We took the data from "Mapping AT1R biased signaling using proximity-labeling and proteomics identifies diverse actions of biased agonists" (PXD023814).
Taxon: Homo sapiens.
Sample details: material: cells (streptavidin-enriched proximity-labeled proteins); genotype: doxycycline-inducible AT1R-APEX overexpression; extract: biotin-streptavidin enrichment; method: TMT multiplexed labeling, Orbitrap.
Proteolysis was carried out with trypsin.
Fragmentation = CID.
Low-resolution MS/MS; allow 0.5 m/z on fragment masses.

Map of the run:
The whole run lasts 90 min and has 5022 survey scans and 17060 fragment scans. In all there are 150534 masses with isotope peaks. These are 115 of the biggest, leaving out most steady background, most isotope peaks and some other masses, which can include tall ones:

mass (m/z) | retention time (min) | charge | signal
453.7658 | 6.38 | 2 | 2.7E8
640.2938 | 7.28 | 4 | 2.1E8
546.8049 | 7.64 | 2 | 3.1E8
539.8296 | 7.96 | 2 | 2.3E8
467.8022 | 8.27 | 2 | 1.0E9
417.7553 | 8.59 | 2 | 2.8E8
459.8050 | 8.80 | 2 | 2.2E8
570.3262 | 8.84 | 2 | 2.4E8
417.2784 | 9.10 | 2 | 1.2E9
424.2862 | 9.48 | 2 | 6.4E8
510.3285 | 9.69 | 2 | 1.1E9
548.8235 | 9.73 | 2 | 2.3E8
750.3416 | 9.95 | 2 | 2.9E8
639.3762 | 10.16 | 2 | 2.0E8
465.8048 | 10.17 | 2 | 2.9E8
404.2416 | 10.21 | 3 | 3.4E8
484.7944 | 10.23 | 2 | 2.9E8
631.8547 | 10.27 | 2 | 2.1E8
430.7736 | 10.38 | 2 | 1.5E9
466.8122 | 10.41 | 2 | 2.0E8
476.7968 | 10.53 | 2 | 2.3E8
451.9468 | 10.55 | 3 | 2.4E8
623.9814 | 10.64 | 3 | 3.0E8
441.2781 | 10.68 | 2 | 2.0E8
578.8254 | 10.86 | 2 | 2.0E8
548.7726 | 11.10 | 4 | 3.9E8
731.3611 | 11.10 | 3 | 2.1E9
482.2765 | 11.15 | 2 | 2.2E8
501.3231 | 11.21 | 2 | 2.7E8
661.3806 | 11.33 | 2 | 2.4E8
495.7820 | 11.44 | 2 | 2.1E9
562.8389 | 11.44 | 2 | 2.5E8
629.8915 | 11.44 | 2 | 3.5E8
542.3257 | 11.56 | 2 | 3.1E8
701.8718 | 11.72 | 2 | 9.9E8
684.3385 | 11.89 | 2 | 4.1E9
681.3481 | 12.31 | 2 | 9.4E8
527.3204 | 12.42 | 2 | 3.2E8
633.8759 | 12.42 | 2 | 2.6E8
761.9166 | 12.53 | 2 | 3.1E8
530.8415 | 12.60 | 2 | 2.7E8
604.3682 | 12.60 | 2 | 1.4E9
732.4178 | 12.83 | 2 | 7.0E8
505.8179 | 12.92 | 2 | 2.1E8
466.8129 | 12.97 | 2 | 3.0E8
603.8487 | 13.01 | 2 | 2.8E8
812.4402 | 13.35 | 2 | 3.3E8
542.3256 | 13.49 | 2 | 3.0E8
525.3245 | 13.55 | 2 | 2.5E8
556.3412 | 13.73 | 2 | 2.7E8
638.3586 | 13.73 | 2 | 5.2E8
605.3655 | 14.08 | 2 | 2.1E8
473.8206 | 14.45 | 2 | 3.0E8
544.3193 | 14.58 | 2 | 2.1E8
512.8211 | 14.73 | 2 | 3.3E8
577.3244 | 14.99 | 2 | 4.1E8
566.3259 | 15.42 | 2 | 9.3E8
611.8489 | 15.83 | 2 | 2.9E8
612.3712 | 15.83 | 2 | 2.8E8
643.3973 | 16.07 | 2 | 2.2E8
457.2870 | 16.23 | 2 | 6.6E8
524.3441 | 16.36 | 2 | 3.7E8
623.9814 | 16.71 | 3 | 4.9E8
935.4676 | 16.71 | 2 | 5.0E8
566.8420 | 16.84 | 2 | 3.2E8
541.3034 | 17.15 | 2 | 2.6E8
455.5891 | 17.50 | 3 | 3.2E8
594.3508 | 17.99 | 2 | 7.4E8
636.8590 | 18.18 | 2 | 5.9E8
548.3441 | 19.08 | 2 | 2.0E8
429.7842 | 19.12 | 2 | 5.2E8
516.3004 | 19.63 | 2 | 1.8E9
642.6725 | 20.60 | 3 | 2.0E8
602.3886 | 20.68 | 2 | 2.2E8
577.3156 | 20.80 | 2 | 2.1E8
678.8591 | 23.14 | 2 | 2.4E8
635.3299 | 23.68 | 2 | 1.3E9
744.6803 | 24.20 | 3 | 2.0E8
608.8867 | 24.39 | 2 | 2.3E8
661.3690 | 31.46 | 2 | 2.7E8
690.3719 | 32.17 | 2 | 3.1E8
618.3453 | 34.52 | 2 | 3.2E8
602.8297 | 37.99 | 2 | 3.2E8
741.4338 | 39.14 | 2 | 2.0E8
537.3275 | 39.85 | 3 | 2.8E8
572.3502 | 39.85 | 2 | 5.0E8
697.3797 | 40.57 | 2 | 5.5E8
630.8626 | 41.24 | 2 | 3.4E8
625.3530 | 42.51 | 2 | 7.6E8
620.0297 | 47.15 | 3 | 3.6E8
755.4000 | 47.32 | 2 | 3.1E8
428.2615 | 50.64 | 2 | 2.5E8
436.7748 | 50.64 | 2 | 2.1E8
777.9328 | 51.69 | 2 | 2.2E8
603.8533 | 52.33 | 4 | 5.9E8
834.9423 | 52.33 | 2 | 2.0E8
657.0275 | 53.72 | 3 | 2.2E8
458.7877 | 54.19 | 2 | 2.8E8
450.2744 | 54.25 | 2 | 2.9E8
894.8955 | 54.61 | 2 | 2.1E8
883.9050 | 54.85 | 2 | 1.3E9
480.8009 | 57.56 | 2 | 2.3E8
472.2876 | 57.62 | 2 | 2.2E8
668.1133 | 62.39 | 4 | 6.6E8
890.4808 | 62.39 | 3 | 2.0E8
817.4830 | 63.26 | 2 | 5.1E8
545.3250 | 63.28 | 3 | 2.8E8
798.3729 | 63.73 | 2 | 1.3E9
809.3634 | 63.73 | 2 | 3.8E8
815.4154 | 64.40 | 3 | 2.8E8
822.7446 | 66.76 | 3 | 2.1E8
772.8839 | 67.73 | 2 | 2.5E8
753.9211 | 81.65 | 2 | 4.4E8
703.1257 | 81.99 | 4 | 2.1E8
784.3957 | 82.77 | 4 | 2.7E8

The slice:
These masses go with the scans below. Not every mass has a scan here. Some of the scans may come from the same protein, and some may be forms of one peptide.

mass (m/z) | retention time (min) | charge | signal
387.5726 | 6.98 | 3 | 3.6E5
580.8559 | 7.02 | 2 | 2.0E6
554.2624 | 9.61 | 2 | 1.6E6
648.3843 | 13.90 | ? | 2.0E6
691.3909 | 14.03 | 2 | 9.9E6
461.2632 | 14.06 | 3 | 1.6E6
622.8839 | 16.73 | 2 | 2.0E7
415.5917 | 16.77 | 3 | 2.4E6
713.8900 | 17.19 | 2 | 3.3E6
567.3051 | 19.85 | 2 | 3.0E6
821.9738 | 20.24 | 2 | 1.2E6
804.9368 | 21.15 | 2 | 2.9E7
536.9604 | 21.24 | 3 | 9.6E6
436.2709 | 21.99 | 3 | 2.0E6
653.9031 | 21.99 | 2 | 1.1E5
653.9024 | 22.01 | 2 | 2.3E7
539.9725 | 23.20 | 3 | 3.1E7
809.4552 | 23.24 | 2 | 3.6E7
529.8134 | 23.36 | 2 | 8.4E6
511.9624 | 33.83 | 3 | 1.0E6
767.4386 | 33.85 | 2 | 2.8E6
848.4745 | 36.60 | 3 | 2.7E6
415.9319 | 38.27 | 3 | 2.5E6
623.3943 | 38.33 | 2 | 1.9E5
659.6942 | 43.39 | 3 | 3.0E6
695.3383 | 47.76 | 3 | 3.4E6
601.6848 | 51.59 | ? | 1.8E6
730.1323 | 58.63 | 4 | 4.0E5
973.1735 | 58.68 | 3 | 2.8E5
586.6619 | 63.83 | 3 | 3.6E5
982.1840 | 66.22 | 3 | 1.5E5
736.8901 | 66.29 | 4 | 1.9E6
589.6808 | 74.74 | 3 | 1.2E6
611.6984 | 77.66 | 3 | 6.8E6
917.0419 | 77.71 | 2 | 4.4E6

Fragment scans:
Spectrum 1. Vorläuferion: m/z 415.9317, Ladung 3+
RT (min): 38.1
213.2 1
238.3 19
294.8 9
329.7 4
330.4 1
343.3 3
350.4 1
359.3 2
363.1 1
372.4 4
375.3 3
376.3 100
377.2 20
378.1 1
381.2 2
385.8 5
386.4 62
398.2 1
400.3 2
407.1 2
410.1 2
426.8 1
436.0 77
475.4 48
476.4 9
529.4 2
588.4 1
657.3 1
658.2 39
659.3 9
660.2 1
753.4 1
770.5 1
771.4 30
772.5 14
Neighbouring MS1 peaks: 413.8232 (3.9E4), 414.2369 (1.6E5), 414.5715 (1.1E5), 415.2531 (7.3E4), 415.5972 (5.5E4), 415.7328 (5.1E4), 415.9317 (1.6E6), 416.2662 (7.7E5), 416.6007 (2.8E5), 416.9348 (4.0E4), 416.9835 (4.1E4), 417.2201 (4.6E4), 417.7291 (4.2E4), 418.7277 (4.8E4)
Assigned peaks: 376.3 (y1 +K[TMT6plex]) | 475.4 (y2 +V) | 238.3 (y2^2+) | 294.8 (y3^2+ +L) | 529.4 (b3 +[TMT6plex]-GLE) | 658.2 (b4 +E) | 329.7 (b4^2+) | 771.4 (b5 +L) | 386.4 (b5^2+) | 436.0 (b6^2+ +V) | 372.4 (a2) | 377.2 (y1 iso1) | 476.4 (y2 iso1) | 659.3 (b4 iso1) | 772.5 (b5 iso1)
Leading candidate: [TMT6plex]-GLEELVK[TMT6plex] (0.85); or other (0.15)

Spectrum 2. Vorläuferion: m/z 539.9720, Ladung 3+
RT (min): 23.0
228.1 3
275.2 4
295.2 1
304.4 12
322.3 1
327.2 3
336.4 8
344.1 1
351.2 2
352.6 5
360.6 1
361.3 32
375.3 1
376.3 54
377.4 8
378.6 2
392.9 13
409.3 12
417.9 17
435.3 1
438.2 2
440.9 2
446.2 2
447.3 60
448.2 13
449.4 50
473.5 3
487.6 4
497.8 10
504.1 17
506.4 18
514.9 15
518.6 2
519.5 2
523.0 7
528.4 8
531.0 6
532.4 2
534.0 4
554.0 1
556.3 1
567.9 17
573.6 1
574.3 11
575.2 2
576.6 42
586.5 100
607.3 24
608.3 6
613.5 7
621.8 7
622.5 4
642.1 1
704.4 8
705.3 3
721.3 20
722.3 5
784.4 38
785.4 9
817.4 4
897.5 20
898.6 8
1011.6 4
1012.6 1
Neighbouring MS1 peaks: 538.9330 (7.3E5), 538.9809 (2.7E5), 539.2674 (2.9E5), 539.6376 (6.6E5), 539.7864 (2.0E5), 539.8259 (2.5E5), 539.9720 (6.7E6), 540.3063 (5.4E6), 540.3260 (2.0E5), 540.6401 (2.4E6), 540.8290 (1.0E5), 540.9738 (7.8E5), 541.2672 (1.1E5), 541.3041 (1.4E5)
Assigned peaks: 376.3 (y1 +K[TMT6plex]) | 447.3 (y2 +A) | 607.3 (y3 +C[Carbamidomethyl]) | 304.4 (y3^2+) | 721.3 (y4 +N) | 361.3 (y4^2+) | 417.9 (y5^2+ +L) | 523.0 (y7^2+ +PL) | 574.3 (b3 +[TMT6plex]-ENT) | 784.4 (b5 +PL) | 392.9 (b5^2+) | 897.5 (b6 +L) | 449.4 (b6^2+) | 1011.6 (b7 +N) | 506.4 (b7^2+) | 586.5 (b8^2+ +C[Carbamidomethyl]) | 704.4 (y4-17) | 817.4 (y5-17) | 497.8 (b7-18^2+ or b7-17^2+) | 534.0 (precursor-18^3+) | 377.4 (y1 iso1) | 448.2 (y2 iso1) | 575.2 (b3 iso1) | 608.3 (y3 iso1) | 705.3 (y4-17 iso1) | 722.3 (y4 iso1) | 785.4 (b5 iso1) | 898.6 (b6 iso1) | 1012.6 (b7 iso1)
Leading candidate: [TMT6plex]-ENTPLLNC[Carbamidomethyl]AK[TMT6plex] (0.99)

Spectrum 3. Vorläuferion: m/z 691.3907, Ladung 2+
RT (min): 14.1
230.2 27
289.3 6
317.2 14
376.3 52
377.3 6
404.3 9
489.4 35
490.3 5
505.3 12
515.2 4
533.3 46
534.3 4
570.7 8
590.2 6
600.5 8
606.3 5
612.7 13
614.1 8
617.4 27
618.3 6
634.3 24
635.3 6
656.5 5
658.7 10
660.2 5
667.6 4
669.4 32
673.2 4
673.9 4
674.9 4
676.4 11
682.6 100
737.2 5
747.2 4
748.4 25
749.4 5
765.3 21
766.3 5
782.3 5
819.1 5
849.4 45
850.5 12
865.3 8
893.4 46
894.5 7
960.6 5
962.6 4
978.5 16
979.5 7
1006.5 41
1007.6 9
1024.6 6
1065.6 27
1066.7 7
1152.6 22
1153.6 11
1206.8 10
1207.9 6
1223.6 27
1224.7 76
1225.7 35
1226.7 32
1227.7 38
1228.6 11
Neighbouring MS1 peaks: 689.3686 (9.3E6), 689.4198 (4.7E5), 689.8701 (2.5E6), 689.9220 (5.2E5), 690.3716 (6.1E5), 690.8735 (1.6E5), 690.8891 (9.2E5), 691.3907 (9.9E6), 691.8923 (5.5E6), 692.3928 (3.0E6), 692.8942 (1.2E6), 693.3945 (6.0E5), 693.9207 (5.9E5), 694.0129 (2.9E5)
Assigned peaks: 376.3 (y1 +K[TMT6plex]) | 489.4 (y2 +L) | 617.4 (y3 +Q) | 748.4 (y4 +M) | 849.4 (y5 +T) | 978.5 (y6 +E) | 1065.6 (y7 +S) | 317.2 (b1 +[TMT6plex]-S) | 404.3 (b2 +S) | 533.3 (b3 +E) | 634.3 (b4 +T) | 765.3 (b5 +M) | 893.4 (b6 +Q) | 1006.5 (b7 +L) | 960.6 (y6-18) | 515.2 (b3-18) | 289.3 (a1) | 505.3 (a3) | 606.3 (a4) | 682.6 (precursor-18^2+) | 377.3 (y1 iso1) | 490.3 (y2 iso1) | 534.3 (b3 iso1) | 618.3 (y3 iso1) | 635.3 (b4 iso1) | 749.4 (y4 iso1) | 766.3 (b5 iso1) | 850.5 (y5 iso1) | 894.5 (b6 iso1) | 979.5 (y6 iso1) | 1007.6 (b7 iso1) | 1066.7 (y7 iso1)
Leading candidate: [TMT6plex]-SSETMQLK[TMT6plex] (0.99)

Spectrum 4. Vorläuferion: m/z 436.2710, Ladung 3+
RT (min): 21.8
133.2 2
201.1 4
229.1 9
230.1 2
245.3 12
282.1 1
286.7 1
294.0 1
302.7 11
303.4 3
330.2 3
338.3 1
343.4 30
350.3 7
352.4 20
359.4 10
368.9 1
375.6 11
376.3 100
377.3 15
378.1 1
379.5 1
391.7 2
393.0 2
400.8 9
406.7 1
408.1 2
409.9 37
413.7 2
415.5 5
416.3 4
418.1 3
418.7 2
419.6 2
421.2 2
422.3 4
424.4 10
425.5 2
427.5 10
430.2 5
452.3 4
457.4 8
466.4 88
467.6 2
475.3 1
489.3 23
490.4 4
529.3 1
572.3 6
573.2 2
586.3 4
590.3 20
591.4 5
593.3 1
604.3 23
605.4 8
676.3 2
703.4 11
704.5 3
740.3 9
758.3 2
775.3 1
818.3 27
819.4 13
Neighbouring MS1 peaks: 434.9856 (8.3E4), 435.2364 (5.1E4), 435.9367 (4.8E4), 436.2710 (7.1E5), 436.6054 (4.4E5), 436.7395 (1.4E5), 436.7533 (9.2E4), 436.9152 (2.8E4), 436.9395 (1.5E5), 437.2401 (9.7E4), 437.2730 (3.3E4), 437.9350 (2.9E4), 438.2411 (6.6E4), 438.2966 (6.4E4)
Assigned peaks: 376.3 (y1 +K[TMT6plex]) | 604.3 (y3 +DI) | 302.7 (y3^2+) | 359.4 (y4^2+ +L) | 590.3 (b4) | 703.4 (b5 +L) | 352.4 (b5^2+) | 466.4 (b7^2+ +DI) | 586.3 (y3-18) | 572.3 (b4-18) | 343.4 (b5-18^2+) | 457.4 (b7-18^2+) | 245.3 (y2^2+ or b3^2+) | 400.8 (b6-18^2+ or y5-18^2+) | 409.9 (y5^2+ or b6^2+) | 489.3 (y2 or b3) | 818.3 (b6 or y5) | 377.3 (y1 iso1) | 573.2 (b4-18 iso1) | 591.4 (b4 iso1) | 605.4 (y3 iso1) | 704.5 (b5 iso1)
Leading candidate: [TMT6plex]-ASTTLDIK[TMT6plex] (0.99)

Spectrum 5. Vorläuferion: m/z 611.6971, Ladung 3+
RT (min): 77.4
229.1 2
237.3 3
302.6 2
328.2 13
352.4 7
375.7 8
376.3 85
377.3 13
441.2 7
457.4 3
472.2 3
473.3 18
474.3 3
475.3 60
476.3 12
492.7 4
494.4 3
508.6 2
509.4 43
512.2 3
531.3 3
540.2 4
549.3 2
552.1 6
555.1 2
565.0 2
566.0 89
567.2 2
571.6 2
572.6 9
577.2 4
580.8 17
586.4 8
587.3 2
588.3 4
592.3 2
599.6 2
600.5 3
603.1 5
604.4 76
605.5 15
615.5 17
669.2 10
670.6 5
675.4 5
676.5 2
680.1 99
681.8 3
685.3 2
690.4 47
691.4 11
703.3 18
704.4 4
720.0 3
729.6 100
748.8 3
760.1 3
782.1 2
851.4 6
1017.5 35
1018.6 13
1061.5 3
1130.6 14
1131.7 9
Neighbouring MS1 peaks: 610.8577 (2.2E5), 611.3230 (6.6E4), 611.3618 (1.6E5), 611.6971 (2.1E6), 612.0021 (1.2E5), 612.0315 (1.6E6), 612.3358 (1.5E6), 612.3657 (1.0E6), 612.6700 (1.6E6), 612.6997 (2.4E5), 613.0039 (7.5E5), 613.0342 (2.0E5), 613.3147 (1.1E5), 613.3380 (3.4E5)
Assigned peaks: 376.3 (y1 +K[TMT6plex]) | 475.3 (y2 +V) | 604.4 (y3 +E) | 703.3 (y4 +V) | 352.4 (y4^2+) | 1017.5 (b7) | 509.4 (b7^2+) | 1130.6 (b8 +L) | 566.0 (b8^2+) | 615.5 (b9^2+ +V) | 680.1 (b10^2+ +E) | 729.6 (b11^2+ +V) | 586.4 (y3-18) | 377.3 (y1 iso1) | 476.3 (y2 iso1) | 605.5 (y3 iso1) | 704.4 (y4 iso1) | 1018.6 (b7 iso1) | 1131.7 (b8 iso1)
Leading candidate: [TMT6plex]-VYALPEDLVEVK[TMT6plex] (0.80); or [TMT6plex]-IYALPDDLVEVK[TMT6plex] (0.05)
More than one peptide fits the precursor and some of the fragments.

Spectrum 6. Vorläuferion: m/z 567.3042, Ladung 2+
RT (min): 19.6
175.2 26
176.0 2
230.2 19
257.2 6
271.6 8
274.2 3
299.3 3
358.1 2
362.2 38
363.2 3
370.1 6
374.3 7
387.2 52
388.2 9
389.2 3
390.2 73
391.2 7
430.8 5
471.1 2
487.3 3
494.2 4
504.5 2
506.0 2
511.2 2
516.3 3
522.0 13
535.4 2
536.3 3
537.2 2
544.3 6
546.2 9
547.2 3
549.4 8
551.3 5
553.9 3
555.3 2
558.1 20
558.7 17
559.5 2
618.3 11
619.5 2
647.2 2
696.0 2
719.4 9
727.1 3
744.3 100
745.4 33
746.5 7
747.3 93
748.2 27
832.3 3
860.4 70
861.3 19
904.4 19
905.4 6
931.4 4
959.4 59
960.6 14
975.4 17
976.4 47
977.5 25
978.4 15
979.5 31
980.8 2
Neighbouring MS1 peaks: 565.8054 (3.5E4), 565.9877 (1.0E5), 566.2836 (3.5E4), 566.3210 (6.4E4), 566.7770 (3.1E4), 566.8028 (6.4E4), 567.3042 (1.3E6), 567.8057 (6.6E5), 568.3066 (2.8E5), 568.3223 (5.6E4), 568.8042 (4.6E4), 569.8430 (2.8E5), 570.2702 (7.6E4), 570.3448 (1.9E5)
Assigned peaks: 175.2 (y1 +R) | 274.2 (y2 +V) | 387.2 (y3 +L) | 516.3 (y4 +E) | 647.2 (y5 +M) | 744.3 (y6 +P) | 390.2 (b1 +[TMT6plex]-C[Carbamidomethyl]) | 487.3 (b2 +P) | 618.3 (b3 +M) | 747.3 (b4 +E) | 860.4 (b5 +L) | 959.4 (b6 +V) | 257.2 (y2-17) | 370.1 (y3-17) | 362.2 (a1) | 832.3 (a5) | 558.1 (precursor-18^2+) | 388.2 (y3 iso1) | 391.2 (b1 iso1) | 619.5 (b3 iso1) | 745.4 (y6 iso1) | 748.2 (b4 iso1) | 861.3 (b5 iso1)
Leading candidate: [TMT6plex]-C[Carbamidomethyl]PMELVR (0.99)

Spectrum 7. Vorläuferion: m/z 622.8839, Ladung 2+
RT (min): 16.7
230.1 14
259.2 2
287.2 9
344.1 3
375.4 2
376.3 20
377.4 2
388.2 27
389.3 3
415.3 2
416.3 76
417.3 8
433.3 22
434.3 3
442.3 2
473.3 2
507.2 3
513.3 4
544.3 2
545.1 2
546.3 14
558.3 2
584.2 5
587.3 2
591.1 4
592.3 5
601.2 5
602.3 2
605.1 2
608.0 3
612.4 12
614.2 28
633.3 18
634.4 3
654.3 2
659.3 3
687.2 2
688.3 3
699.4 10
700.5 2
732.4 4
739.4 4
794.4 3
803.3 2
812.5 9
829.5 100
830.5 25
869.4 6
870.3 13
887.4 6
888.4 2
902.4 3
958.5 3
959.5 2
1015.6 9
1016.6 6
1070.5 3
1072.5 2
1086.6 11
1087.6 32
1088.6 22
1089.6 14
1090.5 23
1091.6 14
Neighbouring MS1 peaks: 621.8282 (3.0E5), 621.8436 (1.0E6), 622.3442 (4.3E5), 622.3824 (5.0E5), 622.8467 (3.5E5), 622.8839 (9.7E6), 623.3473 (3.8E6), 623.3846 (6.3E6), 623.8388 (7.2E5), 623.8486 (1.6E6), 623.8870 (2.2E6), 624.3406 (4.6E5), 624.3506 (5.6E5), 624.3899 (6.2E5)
Assigned peaks: 376.3 (y1 +K[TMT6plex]) | 433.3 (y2 +G) | 546.3 (y3 +L) | 633.3 (y4 +S) | 732.4 (y5 +V) | 829.5 (y6 +P) | 958.5 (y7 +E) | 287.2 (b1 +[TMT6plex]-G) | 416.3 (b2 +E) | 513.3 (b3 +P) | 612.4 (b4 +V) | 699.4 (b5 +S) | 812.5 (b6 +L) | 869.4 (b7 +G) | 794.4 (b6-18) | 259.2 (a1) | 388.2 (a2) | 614.2 (precursor-18^2+) | 377.4 (y1 iso1) | 417.3 (b2 iso1) | 434.3 (y2 iso1) | 634.4 (y4 iso1) | 700.5 (b5 iso1) | 830.5 (y6 iso1) | 959.5 (y7 iso1)
Leading candidate: [TMT6plex]-GEPVSLGK[TMT6plex] (0.99)

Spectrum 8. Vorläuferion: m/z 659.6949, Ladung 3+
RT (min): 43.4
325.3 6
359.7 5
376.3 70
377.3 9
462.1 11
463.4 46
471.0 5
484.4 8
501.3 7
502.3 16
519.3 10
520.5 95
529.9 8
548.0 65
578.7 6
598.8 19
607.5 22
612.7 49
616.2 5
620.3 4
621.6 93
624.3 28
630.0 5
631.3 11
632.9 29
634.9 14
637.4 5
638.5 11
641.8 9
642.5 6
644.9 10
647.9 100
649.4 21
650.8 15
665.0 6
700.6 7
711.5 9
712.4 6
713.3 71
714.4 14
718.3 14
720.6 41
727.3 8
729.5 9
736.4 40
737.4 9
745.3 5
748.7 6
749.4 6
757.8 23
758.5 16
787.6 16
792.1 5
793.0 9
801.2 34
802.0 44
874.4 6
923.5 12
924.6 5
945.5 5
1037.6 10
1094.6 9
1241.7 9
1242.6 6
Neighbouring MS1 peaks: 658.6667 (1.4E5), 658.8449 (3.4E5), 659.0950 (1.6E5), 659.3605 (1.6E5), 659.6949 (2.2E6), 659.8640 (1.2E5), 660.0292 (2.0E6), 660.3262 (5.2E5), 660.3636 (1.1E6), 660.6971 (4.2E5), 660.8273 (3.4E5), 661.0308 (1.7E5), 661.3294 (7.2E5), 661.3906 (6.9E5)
Assigned peaks: 376.3 (y1 +K[TMT6plex]) | 463.4 (y2 +S) | 520.5 (y3 +G) | 649.4 (y4 +E) | 325.3 (y4^2+) | 736.4 (y5 +S) | 471.0 (y7^2+ +GF) | 632.9 (y10^2+ +PLN) | 713.3 (b5) | 923.5 (b7 +PL) | 1037.6 (b8 +N) | 1094.6 (b9 +G) | 548.0 (b9^2+) | 1241.7 (b10 +F) | 621.6 (b10^2+) | 665.0 (b11^2+ +S) | 729.5 (b12^2+ +E) | 757.8 (b13^2+ +G) | 801.2 (b14^2+ +S) | 502.3 (y3-18) | 718.3 (y5-18) | 720.6 (b12-18^2+) | 612.7 (b10-18^2+ or b4) | 377.3 (y1 iso1) | 714.4 (b5 iso1) | 737.4 (y5 iso1) | 924.6 (b7 iso1) | 1242.6 (b10 iso1)
Leading candidate: [TMT6plex]-PADVTPLNGFSEGSK[TMT6plex] (0.99)

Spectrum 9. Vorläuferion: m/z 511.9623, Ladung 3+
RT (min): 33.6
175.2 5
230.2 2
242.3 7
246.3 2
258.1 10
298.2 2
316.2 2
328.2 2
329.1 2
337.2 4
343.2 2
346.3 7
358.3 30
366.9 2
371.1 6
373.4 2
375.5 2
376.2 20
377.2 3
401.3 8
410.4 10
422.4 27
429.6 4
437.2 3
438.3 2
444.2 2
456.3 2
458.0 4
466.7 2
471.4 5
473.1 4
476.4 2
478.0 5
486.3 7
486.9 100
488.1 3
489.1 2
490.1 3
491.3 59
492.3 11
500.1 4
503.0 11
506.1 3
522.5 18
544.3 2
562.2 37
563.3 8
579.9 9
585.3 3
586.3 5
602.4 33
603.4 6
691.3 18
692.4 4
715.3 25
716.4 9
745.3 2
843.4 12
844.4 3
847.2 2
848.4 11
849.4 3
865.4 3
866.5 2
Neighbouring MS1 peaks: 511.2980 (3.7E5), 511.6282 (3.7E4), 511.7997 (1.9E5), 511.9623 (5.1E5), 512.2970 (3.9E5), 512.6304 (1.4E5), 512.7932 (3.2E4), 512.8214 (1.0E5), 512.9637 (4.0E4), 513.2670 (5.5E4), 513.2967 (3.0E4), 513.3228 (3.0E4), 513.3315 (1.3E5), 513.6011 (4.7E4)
Assigned peaks: 376.2 (y1 +K[TMT6plex]) | 491.3 (y2 +D) | 562.2 (y3 +A) | 691.3 (y4 +E) | 410.4 (y5^2+ +Q) | 466.7 (y6^2+ +L) | 471.4 (b3 +[TMT6plex]-AGL) | 602.4 (b4 +M) | 715.3 (b5 +L) | 358.3 (b5^2+) | 843.4 (b6 +Q) | 422.4 (b6^2+) | 486.9 (b7^2+ +E) | 522.5 (b8^2+ +A) | 544.3 (y3-18) | 401.3 (y5-18^2+) | 579.9 (b9^2+ or y8-18^2+) | 377.2 (y1 iso1) | 492.3 (y2 iso1) | 563.3 (y3 iso1) | 603.4 (b4 iso1) | 692.4 (y4 iso1) | 716.4 (b5 iso1) | 844.4 (b6 iso1)
Leading candidate: [TMT6plex]-AGLMLQEADK[TMT6plex] (0.99)

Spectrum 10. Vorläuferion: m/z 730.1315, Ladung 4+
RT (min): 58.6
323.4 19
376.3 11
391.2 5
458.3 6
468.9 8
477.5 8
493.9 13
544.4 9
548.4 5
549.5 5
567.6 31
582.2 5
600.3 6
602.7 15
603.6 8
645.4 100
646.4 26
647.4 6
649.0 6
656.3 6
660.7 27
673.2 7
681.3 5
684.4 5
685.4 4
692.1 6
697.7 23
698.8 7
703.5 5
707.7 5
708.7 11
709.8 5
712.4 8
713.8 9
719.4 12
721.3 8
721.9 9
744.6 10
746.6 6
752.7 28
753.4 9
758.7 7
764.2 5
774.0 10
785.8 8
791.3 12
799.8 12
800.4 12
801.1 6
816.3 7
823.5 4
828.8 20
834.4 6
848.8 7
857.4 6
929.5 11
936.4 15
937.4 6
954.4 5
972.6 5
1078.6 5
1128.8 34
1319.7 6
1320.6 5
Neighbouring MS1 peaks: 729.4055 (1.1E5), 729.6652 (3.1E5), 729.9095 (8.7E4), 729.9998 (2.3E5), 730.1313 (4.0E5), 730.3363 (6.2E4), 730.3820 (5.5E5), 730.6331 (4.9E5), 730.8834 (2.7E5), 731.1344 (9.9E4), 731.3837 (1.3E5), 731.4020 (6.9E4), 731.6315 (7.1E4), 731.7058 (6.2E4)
Assigned peaks: 376.3 (y1 +K[TMT6plex]) | 477.5 (y2 +T) | 548.4 (y3 +A) | 645.4 (y4 +P) | 323.4 (y4^2+) | 800.4 (y14^2+) | 458.3 (b2 +[TMT6plex]-LD) | 656.3 (b4 +PT) | 816.3 (b5 +C[Carbamidomethyl]) | 929.5 (b6 +L) | 493.9 (b7^2+ +G) | 567.6 (b8^2+ +M[Oxidation]) | 1319.7 (b10 +AD) | 972.6 (b17^2+) | 1078.6 (b19-18^2+) | 744.6 (y5 or b12^2+) | 646.4 (y4 iso1) | 1320.6 (b10 iso1)
Leading candidate: [TMT6plex]-LDPTC[Carbamidomethyl]LGM[Oxidation]ADPASVGNVETVPATK[TMT6plex] (0.90)

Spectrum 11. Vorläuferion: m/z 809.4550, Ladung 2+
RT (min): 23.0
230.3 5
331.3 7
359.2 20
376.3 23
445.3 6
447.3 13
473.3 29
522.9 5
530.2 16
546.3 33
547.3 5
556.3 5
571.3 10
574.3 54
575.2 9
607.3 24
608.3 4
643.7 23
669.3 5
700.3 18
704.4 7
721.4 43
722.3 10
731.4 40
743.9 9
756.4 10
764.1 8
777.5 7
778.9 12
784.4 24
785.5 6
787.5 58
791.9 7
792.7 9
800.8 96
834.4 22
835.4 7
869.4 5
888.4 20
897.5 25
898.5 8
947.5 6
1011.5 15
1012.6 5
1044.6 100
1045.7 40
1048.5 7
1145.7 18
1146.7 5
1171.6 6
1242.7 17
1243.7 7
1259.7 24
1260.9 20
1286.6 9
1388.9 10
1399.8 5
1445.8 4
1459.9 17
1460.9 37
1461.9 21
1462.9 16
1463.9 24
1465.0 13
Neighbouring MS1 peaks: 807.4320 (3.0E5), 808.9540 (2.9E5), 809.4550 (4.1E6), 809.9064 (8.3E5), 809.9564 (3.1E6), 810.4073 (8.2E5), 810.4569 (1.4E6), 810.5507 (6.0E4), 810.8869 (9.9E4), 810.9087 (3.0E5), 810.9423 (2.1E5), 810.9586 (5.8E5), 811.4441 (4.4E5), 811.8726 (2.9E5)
The same neutral mass as scan 2, in a different charge state and at about the same time. Shared peaks include scan 2's b5, b6, b7, y1, y2, y3, y4 and y7^2+.
Assigned peaks: 376.3 (y1 +K[TMT6plex]) | 447.3 (y2 +A) | 607.3 (y3 +C[Carbamidomethyl]) | 721.4 (y4 +N) | 834.4 (y5 +L) | 947.5 (y6 +L) | 1044.6 (y7 +P) | 522.9 (y7^2+) | 1145.7 (y8 +T) | 1259.7 (y9 +N) | 359.2 (b1 +[TMT6plex]-E) | 473.3 (b2 +N) | 574.3 (b3 +T) | 784.4 (b5 +PL) | 897.5 (b6 +L) | 1011.5 (b7 +N) | 1171.6 (b8 +C[Carbamidomethyl]) | 704.4 (y4-17) | 556.3 (b3-18) | 331.3 (a1) | 445.3 (a2) | 546.3 (a3) | 869.4 (a6) | 1242.7 (b9 or y9-17) | 800.8 (precursor-18^2+) | 575.2 (b3 iso1) | 608.3 (y3 iso1) | 722.3 (y4 iso1) | 785.5 (b5 iso1) | 835.4 (y5 iso1) | 898.5 (b6 iso1) | 1012.6 (b7 iso1) | 1045.7 (y7 iso1) | 1146.7 (y8 iso1)
Leading candidate: [TMT6plex]-ENTPLLNC[Carbamidomethyl]AK[TMT6plex] (0.99)

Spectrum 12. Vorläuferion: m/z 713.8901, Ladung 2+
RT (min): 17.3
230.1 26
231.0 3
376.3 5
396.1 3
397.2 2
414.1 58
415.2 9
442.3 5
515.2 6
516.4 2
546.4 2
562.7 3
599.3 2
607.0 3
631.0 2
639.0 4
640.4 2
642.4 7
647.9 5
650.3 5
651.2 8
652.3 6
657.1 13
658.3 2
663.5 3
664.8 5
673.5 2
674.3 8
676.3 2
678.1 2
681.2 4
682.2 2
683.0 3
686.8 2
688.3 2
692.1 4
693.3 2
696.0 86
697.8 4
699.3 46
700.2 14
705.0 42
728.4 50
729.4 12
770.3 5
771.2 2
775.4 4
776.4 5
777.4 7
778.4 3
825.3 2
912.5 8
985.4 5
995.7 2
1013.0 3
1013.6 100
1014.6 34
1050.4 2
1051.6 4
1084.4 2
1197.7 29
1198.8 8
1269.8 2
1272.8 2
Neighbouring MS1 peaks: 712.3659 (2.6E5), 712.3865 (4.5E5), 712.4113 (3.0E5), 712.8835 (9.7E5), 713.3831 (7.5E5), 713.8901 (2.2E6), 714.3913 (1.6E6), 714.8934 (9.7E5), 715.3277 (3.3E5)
Assigned peaks: 230.1 (y2 +PN) | 414.1 (y4 +PS) | 515.2 (y5 +T) | 699.3 (y7 +PS) | 770.3 (y8 +A) | 985.4 (y10 +SQ) | 1084.4 (y11 +V) | 442.3 (b2 +[TMT6plex]-IV) | 728.4 (b5 +SQA) | 825.3 (b6 +P) | 912.5 (b7 +S) | 1013.6 (b8 +T) | 1197.7 (b10 +PS) | 396.1 (y4-18) | 640.4 (b4-17) | 705.0 (precursor-18^2+) | 415.2 (y4 iso1) | 516.4 (y5 iso1) | 700.2 (y7 iso1) | 729.4 (b5 iso1) | 771.2 (y8 iso1) | 1014.6 (b8 iso1) | 1198.8 (b10 iso1)
Leading candidate: [TMT6plex]-IVSQAPSTPSPN (0.99)

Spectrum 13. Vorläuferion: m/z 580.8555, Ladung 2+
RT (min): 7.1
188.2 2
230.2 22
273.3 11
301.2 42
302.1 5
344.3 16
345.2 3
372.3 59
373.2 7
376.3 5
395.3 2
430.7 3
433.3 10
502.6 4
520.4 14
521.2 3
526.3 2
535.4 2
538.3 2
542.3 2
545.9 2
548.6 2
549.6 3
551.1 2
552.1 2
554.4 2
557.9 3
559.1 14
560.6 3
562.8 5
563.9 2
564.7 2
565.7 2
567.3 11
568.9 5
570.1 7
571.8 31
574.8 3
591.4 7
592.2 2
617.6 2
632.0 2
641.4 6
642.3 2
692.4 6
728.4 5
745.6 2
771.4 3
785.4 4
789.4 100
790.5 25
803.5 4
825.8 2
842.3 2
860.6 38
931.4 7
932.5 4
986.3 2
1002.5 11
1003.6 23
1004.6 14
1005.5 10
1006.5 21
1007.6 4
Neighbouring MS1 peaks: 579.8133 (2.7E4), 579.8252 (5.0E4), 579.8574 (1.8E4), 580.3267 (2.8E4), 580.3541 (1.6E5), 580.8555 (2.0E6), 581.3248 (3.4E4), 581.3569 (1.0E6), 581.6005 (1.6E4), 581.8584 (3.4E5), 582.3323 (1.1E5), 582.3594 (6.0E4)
Assigned peaks: 376.3 (y1 +K[TMT6plex]) | 433.3 (y2 +G) | 520.4 (y3 +S) | 591.4 (y4 +A) | 692.4 (y5 +T) | 789.4 (y6 +P) | 395.3 (y6^2+) | 860.6 (y7 +A) | 301.2 (b1 +[TMT6plex]-A) | 372.3 (b2 +A) | 641.4 (b5 +PTA) | 728.4 (b6 +S) | 785.4 (b7 +G) | 771.4 (y6-18) | 273.3 (a1) | 344.3 (a2) | 571.8 (precursor-18^2+) | 373.2 (b2 iso1) | 521.2 (y3 iso1) | 592.2 (y4 iso1) | 642.3 (b5 iso1) | 790.5 (y6 iso1)
Leading candidate: [TMT6plex]-AAPTASGK[TMT6plex] (0.99)

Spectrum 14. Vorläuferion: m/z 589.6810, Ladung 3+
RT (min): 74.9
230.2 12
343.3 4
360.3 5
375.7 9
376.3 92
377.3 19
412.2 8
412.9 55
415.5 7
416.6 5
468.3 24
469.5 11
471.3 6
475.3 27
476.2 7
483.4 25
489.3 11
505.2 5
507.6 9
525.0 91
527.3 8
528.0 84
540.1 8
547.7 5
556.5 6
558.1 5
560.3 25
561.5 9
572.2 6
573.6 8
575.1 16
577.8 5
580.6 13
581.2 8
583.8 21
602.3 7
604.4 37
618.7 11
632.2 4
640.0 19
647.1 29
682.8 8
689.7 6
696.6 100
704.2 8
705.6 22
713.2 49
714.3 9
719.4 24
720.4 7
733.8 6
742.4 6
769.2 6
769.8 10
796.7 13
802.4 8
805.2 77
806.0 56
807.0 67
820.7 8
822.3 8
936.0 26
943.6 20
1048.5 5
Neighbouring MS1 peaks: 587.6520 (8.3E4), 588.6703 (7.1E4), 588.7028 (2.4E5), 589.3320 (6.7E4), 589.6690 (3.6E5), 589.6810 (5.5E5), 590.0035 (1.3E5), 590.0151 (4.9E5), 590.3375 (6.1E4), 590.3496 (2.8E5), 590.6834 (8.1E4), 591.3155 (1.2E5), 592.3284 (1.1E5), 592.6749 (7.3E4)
Assigned peaks: 376.3 (y1 +K[TMT6plex]) | 489.3 (y2 +L) | 560.3 (y3 +A) | 802.4 (y5 +IE) | 528.0 (y7^2+ +TE[Cation:Na]) | 343.3 (b1 +[TMT6plex]-L) | 483.4 (b6^2+) | 540.1 (b7^2+ +I) | 604.4 (b8^2+ +E) | 696.6 (b10^2+ +AL) | 468.3 (y6-18^2+) | 556.5 (a3) | 640.0 (b9^2+ or y9-18^2+) | 713.2 (b4 or y10^2+) | 377.3 (y1 iso1) | 561.5 (y3 iso1)
Leading candidate: [TMT6plex]-LQLETEIEALK[TMT6plex] + a sodium ion in place of a proton (+21.982 Da) (site open) (0.90)

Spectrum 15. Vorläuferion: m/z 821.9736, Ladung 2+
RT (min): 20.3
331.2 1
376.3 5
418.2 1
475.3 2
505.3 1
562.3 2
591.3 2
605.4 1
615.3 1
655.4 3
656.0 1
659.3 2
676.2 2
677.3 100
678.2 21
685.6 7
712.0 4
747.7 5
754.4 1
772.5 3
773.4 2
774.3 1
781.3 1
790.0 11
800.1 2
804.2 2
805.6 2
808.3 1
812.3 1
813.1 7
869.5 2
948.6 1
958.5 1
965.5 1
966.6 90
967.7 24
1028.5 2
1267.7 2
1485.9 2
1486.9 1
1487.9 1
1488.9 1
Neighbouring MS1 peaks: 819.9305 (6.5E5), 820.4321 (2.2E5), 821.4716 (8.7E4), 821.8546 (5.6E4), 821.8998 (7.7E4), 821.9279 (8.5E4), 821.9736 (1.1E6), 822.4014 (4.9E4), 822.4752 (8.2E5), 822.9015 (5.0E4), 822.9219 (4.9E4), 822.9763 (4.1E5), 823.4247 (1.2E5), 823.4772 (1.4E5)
Assigned peaks: 376.3 (y1 +K[TMT6plex]) | 685.6 (y4 +PLV) | 772.5 (y5 +S) | 869.5 (y6 +P) | 966.6 (y7 +P) | 677.3 (b5) | 958.5 (b8 +PPS) | 1267.7 (b11 +PLV) | 659.3 (b5-18) | 813.1 (precursor-18^2+) | 678.2 (b5 iso1) | 967.7 (y7 iso1)
Leading candidate: [TMT6plex]-TSSGDPPSPLVK[TMT6plex] (0.99)

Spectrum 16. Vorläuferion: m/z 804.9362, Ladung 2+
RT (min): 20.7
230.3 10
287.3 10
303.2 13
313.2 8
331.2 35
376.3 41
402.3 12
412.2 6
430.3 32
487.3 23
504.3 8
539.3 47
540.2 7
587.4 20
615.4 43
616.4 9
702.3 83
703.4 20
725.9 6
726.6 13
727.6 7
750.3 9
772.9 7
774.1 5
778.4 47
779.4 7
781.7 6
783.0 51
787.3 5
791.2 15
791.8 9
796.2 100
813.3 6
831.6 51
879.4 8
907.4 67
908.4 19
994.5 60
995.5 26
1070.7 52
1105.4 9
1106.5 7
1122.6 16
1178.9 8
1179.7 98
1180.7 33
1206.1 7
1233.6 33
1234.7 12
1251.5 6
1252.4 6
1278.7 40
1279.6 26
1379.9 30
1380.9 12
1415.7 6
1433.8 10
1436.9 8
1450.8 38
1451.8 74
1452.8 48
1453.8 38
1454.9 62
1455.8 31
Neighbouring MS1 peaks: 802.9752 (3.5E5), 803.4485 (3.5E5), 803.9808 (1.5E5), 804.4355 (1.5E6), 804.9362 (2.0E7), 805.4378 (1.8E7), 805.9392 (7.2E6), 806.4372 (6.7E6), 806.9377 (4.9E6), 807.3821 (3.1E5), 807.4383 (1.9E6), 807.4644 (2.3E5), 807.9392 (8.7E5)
Assigned peaks: 376.3 (y1 +K[TMT6plex]) | 539.3 (y2 +Y) | 702.3 (y3 +Y) | 831.6 (y4 +E) | 994.5 (y5 +Y) | 1122.6 (y6 +Q) | 1179.7 (y7 +G) | 1278.7 (y8 +V) | 331.2 (b1 +[TMT6plex]-T) | 430.3 (b2 +V) | 487.3 (b3 +G) | 615.4 (b4 +Q) | 778.4 (b5 +Y) | 907.4 (b6 +E) | 1070.7 (b7 +Y) | 1233.6 (b8 +Y) | 813.3 (y4-18) | 412.2 (b2-18) | 303.2 (a1) | 402.3 (a2) | 587.4 (a4) | 879.4 (a6) | 796.2 (precursor-18^2+) | 540.2 (y2 iso1) | 616.4 (b4 iso1) | 703.4 (y3 iso1) | 779.4 (b5 iso1) | 908.4 (b6 iso1) | 995.5 (y5 iso1) | 1180.7 (y7 iso1) | 1234.7 (b8 iso1) | 1279.6 (y8 iso1)
Leading candidate: [TMT6plex]-TVGQYEYYK[TMT6plex] (0.99)

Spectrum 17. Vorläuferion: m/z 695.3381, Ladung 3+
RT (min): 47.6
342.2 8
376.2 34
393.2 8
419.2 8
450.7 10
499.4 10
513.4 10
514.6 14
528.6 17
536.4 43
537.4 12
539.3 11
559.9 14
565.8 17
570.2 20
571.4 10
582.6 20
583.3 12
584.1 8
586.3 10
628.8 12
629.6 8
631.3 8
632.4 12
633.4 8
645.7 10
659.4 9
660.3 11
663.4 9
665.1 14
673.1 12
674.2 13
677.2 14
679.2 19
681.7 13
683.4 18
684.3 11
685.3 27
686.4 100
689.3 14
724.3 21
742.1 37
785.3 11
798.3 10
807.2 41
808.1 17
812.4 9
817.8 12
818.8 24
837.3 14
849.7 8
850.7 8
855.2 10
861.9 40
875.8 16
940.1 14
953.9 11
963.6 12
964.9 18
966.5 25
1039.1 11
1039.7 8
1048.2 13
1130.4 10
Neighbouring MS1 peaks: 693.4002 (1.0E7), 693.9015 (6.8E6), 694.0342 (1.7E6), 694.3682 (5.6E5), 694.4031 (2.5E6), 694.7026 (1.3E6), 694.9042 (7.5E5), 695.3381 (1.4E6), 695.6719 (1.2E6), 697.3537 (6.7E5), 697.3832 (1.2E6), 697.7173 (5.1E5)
Assigned peaks: 376.2 (y1 +K[TMT6plex]) | 513.4 (y2 +H) | 570.2 (y3 +G) | 685.3 (y4 +D) | 798.3 (y5 +I) | 559.9 (y7^2+ +C[Carbamidomethyl]C[Carbamidomethyl]) | 818.8 (y11^2+) | 724.3 (b4) | 837.3 (b5 +I) | 966.5 (b6 +E) | 689.3 (precursor-18^3+)
Leading candidate: [TMT6plex]-SMEFIEC[Carbamidomethyl]C[Carbamidomethyl]IDGHK[TMT6plex] (0.99)

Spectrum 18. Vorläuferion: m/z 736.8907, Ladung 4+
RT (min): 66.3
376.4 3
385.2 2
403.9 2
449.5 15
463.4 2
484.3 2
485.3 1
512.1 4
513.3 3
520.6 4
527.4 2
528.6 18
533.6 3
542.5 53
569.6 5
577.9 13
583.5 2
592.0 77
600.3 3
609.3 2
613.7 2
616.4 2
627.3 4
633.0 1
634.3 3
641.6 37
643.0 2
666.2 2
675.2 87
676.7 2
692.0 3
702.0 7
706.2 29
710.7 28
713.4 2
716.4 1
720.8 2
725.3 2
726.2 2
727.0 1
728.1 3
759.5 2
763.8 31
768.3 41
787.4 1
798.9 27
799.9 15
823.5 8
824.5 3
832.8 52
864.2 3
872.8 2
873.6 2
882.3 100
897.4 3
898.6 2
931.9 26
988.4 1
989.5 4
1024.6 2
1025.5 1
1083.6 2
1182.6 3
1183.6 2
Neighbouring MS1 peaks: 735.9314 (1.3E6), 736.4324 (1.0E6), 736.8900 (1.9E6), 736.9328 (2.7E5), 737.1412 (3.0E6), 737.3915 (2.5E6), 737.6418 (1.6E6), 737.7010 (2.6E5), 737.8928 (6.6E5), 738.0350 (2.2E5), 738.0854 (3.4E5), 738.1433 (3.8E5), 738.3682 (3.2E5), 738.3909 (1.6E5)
Assigned peaks: 376.4 (y1 +K[TMT6plex]) | 600.3 (y3 +SH) | 713.4 (y4 +L) | 675.2 (y10^2+) | 710.7 (y11^2+ +A) | 768.3 (y12^2+ +D) | 832.8 (y13^2+ +E) | 882.3 (y14^2+ +V) | 931.9 (y15^2+ +V) | 1024.6 (y16^2+ +W) | 897.4 (b5) | 449.5 (b5^2+) | 1083.6 (b6 +W) | 542.5 (b6^2+) | 1182.6 (b7 +V) | 592.0 (b7^2+) | 641.6 (b8^2+ +V) | 706.2 (b9^2+ +E) | 763.8 (b10^2+ +D) | 798.9 (b11^2+ +A) | 898.6 (b5 iso1) | 1183.6 (b7 iso1)
Leading candidate: [TMT6plex]-IHEC[Carbamidomethyl]QWVVEDAPNPDVLLSHK[TMT6plex] (0.99)

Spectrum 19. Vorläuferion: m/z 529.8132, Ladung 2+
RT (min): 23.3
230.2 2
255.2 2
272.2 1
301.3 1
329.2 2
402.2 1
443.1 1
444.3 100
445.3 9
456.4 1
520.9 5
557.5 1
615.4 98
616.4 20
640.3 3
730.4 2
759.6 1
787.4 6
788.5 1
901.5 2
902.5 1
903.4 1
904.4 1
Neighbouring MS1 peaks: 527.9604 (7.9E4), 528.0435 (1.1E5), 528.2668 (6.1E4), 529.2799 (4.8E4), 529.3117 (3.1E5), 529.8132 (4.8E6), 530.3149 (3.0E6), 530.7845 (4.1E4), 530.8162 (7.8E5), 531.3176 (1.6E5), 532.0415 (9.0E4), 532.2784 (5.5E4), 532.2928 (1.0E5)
Assigned peaks: 272.2 (y2 +PR) | 615.4 (y5 +PVF) | 329.2 (b1 +[TMT6plex]-V) | 444.3 (b2 +D) | 640.3 (b4 +PV) | 787.4 (b5 +F) | 255.2 (y2-17) | 301.3 (a1) | 520.9 (precursor-18^2+) | 445.3 (b2 iso1) | 616.4 (y5 iso1) | 788.5 (b5 iso1)
Leading candidate: [TMT6plex]-VDPVFPR (0.98)

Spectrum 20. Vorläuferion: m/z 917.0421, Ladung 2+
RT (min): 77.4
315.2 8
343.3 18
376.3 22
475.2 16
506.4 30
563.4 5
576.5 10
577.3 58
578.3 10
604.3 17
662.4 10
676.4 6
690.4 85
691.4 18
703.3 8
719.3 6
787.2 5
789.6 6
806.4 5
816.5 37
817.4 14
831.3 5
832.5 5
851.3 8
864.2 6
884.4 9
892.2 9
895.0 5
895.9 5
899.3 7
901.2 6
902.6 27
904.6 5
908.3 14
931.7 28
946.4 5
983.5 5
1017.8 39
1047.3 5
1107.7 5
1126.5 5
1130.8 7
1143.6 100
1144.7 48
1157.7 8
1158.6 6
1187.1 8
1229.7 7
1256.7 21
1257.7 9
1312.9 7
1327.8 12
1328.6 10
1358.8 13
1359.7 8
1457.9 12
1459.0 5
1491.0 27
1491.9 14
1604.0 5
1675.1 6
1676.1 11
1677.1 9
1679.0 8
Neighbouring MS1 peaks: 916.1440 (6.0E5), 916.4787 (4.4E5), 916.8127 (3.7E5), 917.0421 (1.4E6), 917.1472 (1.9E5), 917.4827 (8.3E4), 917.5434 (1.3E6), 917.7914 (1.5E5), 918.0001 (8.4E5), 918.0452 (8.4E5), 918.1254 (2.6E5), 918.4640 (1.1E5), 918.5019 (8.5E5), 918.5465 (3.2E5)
Assigned peaks: 376.3 (y1 +K[TMT6plex]) | 475.2 (y2 +V) | 604.3 (y3 +E) | 703.3 (y4 +V) | 816.5 (y5 +L) | 931.7 (y6 +D) | 1143.6 (y8 +PD) | 1256.7 (y9 +L) | 1327.8 (y10 +A) | 1491.0 (y11 +Y) | 343.3 (b1 +[TMT6plex]-I) | 506.4 (b2 +Y) | 577.3 (b3 +A) | 690.4 (b4 +L) | 902.6 (b6 +PD) | 1017.8 (b7 +D) | 1130.8 (b8 +L) | 1229.7 (b9 +V) | 1358.8 (b10 +E) | 1457.9 (b11 +V) | 1126.5 (y8-17) | 563.4 (y8-18^2+) | 884.4 (b6-18) | 315.2 (a1) | 662.4 (a4) | 908.3 (precursor-18^2+) | 578.3 (b3 iso1) | 691.4 (b4 iso1) | 817.4 (y5 iso1) | 1144.7 (y8 iso1) | 1257.7 (y9 iso1) | 1328.6 (y10 iso1) | 1359.7 (b10 iso1) | 1459.0 (b11 iso1) | 1491.9 (y11 iso1)
Leading candidate: [TMT6plex]-IYALPDDLVEVK[TMT6plex] (0.99)

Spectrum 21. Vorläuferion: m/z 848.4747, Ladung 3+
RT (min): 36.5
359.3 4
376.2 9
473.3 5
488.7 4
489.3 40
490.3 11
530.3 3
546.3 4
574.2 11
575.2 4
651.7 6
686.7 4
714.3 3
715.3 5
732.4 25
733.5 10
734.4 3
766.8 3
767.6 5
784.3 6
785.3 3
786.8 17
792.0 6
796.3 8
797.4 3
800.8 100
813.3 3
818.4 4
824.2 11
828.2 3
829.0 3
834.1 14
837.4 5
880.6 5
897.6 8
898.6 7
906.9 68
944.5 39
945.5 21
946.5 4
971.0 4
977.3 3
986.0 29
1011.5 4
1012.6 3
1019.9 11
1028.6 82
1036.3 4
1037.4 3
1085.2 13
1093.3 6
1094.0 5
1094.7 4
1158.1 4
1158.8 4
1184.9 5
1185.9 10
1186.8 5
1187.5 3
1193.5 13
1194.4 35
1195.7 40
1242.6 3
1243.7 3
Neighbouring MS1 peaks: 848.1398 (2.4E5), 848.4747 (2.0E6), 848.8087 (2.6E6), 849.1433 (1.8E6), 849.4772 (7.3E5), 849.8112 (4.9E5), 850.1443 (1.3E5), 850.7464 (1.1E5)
Against scan 11, this peptide measures about 925.51 Da heavier. The peaks in common include scan 11's b2, b3, b5, b7 and y1. Moved by the same mass, divided by the ion's charge: scan 11's y7^2+ to 986.0 (y13^2+ here).
Assigned peaks: 376.2 (y1 +K[TMT6plex]) | 489.3 (y2 +I) | 732.4 (y4 +QD) | 944.5 (y6 +PD) | 824.2 (y10^2+) | 986.0 (y13^2+ +PLL) | 1036.3 (y14^2+ +T) | 1093.3 (y15^2+ +N) | 473.3 (b2 +[TMT6plex]-EN) | 574.2 (b3 +T) | 784.3 (b5 +PL) | 1011.5 (b7 +LN) | 1242.6 (b9 +C[Carbamidomethyl]A) | 800.8 (b10^2+ +K[TMT6plex]) | 906.9 (b12^2+ +PD) | 546.3 (a3) | 897.6 (b12-18^2+ or b6) | 490.3 (y2 iso1) | 575.2 (b3 iso1) | 733.5 (y4 iso1) | 785.3 (b5 iso1) | 945.5 (y6 iso1) | 1243.7 (b9 iso1)
Leading candidate: [TMT6plex]-ENTPLLNC[Carbamidomethyl]AK[TMT6plex]PDQDIK[TMT6plex] (0.99)

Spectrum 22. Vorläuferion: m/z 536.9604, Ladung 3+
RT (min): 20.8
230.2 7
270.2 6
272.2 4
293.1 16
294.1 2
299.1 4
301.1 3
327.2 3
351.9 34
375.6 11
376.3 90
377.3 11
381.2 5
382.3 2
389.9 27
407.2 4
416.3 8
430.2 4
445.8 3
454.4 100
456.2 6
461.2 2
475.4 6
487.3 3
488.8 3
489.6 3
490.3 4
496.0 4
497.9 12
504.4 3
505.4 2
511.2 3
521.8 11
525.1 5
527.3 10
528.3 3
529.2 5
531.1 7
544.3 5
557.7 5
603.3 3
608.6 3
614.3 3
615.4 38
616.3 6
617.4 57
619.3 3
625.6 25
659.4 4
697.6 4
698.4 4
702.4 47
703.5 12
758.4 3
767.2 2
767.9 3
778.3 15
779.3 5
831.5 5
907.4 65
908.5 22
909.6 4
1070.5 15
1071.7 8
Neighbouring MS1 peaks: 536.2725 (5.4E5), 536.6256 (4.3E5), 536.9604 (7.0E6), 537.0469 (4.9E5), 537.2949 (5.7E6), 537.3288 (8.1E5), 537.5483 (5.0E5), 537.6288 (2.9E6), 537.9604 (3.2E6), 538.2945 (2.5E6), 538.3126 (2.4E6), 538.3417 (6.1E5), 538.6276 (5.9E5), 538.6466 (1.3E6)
Same neutral mass as scan 16, in a different charge state and at about the same time. Recurring here: scan 16's b3, b4, b5, b6, b7, y1, y3 and y4.
Assigned peaks: 376.3 (y1 +K[TMT6plex]) | 270.2 (y2^2+ +Y) | 702.4 (y3 +Y) | 351.9 (y3^2+) | 831.5 (y4 +E) | 416.3 (y4^2+) | 497.9 (y5^2+ +Y) | 430.2 (b2 +[TMT6plex]-TV) | 487.3 (b3 +G) | 615.4 (b4 +Q) | 778.3 (b5 +Y) | 389.9 (b5^2+) | 907.4 (b6 +E) | 454.4 (b6^2+) | 1070.5 (b7 +Y) | 617.4 (b8^2+ +Y) | 377.3 (y1 iso1) | 616.3 (b4 iso1) | 703.5 (y3 iso1) | 779.3 (b5 iso1) | 908.5 (b6 iso1) | 1071.7 (b7 iso1)
Leading candidate: [TMT6plex]-TVGQYEYYK[TMT6plex] (0.99)

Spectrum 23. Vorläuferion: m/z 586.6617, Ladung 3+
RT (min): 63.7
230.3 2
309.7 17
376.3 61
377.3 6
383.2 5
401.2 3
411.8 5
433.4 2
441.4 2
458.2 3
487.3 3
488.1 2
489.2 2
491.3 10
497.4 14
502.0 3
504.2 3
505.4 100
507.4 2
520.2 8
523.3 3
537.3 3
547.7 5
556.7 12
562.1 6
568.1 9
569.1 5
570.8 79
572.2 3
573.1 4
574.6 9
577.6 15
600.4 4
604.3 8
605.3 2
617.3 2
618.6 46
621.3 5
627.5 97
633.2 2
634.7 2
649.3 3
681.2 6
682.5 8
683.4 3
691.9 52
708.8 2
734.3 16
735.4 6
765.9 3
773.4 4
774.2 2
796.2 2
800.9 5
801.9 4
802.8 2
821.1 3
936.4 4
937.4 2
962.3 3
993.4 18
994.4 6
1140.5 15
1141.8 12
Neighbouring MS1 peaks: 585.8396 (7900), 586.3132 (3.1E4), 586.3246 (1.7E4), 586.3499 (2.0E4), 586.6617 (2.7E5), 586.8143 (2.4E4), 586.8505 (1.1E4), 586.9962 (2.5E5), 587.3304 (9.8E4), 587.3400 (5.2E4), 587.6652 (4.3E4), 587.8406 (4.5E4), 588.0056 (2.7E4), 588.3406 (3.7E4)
Assigned peaks: 376.3 (y1 +K[TMT6plex]) | 505.4 (y2 +E) | 309.7 (y3^2+ +L) | 458.2 (b2 +[TMT6plex]-VE) | 621.3 (b3 +Y) | 734.3 (b4 +L) | 936.4 (b6 +SD) | 993.4 (b7 +G) | 497.4 (b7^2+) | 1140.5 (b8 +F) | 570.8 (b8^2+) | 627.5 (b9^2+ +L) | 691.9 (b10^2+ +E) | 487.3 (y2-18) | 600.4 (y3-18) | 604.3 (b3-17) | 618.6 (y3 or b9-18^2+) | 377.3 (y1 iso1) | 605.3 (b3-17 iso1) | 735.4 (b4 iso1) | 994.4 (b7 iso1)
Leading candidate: [TMT6plex]-VEYLSDGFLEK[TMT6plex] (0.99)

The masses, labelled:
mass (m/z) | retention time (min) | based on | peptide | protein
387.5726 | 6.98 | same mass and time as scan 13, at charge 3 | [TMT6plex]-AAPTASGK[TMT6plex] | GPRIN1
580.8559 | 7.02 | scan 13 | [TMT6plex]-AAPTASGK[TMT6plex] | GPRIN1
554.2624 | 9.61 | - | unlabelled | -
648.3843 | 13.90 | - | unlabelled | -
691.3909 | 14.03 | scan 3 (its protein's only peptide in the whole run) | [TMT6plex]-SSETMQLK[TMT6plex] | SLC7A6 (rests on one peptide)
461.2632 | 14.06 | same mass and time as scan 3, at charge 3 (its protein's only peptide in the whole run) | [TMT6plex]-SSETMQLK[TMT6plex] | SLC7A6 (rests on one peptide)
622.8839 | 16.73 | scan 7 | [TMT6plex]-GEPVSLGK[TMT6plex] | GPRIN1
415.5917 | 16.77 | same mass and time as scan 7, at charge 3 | [TMT6plex]-GEPVSLGK[TMT6plex] | GPRIN1
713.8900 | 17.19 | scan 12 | [TMT6plex]-IVSQAPSTPSPN | CDH2
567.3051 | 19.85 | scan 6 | [TMT6plex]-C[Carbamidomethyl]PMELVR | STAT5B
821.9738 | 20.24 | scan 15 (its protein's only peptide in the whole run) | [TMT6plex]-TSSGDPPSPLVK[TMT6plex] | CDCA3 (rests on one peptide)
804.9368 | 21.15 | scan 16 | [TMT6plex]-TVGQYEYYK[TMT6plex] | EFNB2
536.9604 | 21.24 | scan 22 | [TMT6plex]-TVGQYEYYK[TMT6plex] | EFNB2
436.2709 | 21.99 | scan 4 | [TMT6plex]-ASTTLDIK[TMT6plex] | MAP1B
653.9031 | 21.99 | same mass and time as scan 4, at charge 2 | [TMT6plex]-ASTTLDIK[TMT6plex] | MAP1B
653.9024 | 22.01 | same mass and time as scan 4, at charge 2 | [TMT6plex]-ASTTLDIK[TMT6plex] | MAP1B
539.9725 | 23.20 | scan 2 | [TMT6plex]-ENTPLLNC[Carbamidomethyl]AK[TMT6plex] | EFNB2
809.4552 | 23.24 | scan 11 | [TMT6plex]-ENTPLLNC[Carbamidomethyl]AK[TMT6plex] | EFNB2
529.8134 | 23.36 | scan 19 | [TMT6plex]-VDPVFPR | GPRIN1
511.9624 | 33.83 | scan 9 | [TMT6plex]-AGLMLQEADK[TMT6plex] | PLS1
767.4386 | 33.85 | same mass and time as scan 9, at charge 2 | [TMT6plex]-AGLMLQEADK[TMT6plex] | PLS1
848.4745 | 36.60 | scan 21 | [TMT6plex]-ENTPLLNC[Carbamidomethyl]AK[TMT6plex]PDQDIK[TMT6plex] | EFNB2
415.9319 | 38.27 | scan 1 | [TMT6plex]-GLEELVK[TMT6plex] | FLNB
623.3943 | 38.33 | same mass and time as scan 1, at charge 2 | [TMT6plex]-GLEELVK[TMT6plex] | FLNB
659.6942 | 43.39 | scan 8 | [TMT6plex]-PADVTPLNGFSEGSK[TMT6plex] | MAP1B
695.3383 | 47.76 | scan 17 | [TMT6plex]-SMEFIEC[Carbamidomethyl]C[Carbamidomethyl]IDGHK[TMT6plex] | ATP11C
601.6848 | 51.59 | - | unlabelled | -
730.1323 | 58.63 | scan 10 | [TMT6plex]-LDPTC[Carbamidomethyl]LGM[Oxidation]ADPASVGNVETVPATK[TMT6plex] | GPRIN1
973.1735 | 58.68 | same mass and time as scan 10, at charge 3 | [TMT6plex]-LDPTC[Carbamidomethyl]LGM[Oxidation]ADPASVGNVETVPATK[TMT6plex] | GPRIN1
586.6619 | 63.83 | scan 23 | [TMT6plex]-VEYLSDGFLEK[TMT6plex] | MYO5B
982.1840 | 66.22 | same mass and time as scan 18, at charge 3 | [TMT6plex]-IHEC[Carbamidomethyl]QWVVEDAPNPDVLLSHK[TMT6plex] | NIBAN1
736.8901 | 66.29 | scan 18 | [TMT6plex]-IHEC[Carbamidomethyl]QWVVEDAPNPDVLLSHK[TMT6plex] | NIBAN1
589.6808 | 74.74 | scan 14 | [TMT6plex]-LQLETEIEALK[TMT6plex] with a sodium ion in place of a proton (+21.982 Da); the site is not settled | KRT18 (or a close relative)
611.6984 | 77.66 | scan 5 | [TMT6plex]-VYALPEDLVEVK[TMT6plex] (uncertain) | PLS3, if the peptide is right
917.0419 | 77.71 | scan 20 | [TMT6plex]-IYALPDDLVEVK[TMT6plex] | PLS1

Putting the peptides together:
- Scans 2, 11, 16, 21 and 22: 3 peptides of Ephrin-B2 (EFNB2, P52799). These scans cover residues 69-77 and 94-109 of its 333 residues.
- Scans 4 and 8: 2 peptides of Microtubule-associated protein 1B (MAP1B, P46821). These scans cover residues 1177-1191 and 1233-1240 of its 2468 residues.
- Scans 7, 10, 13 and 19: 4 peptides of G protein-regulated inducer of neurite outgrowth 1 (GPRIN1, Q7Z2K8). These scans cover residues 249-255, 345-368, 535-542 and 686-693 of its 1008 residues.
- Scans 9 and 20: 2 peptides of Plastin-1 (PLS1, Q14651). These scans cover residues 335-344 and 598-609 of its 629 residues.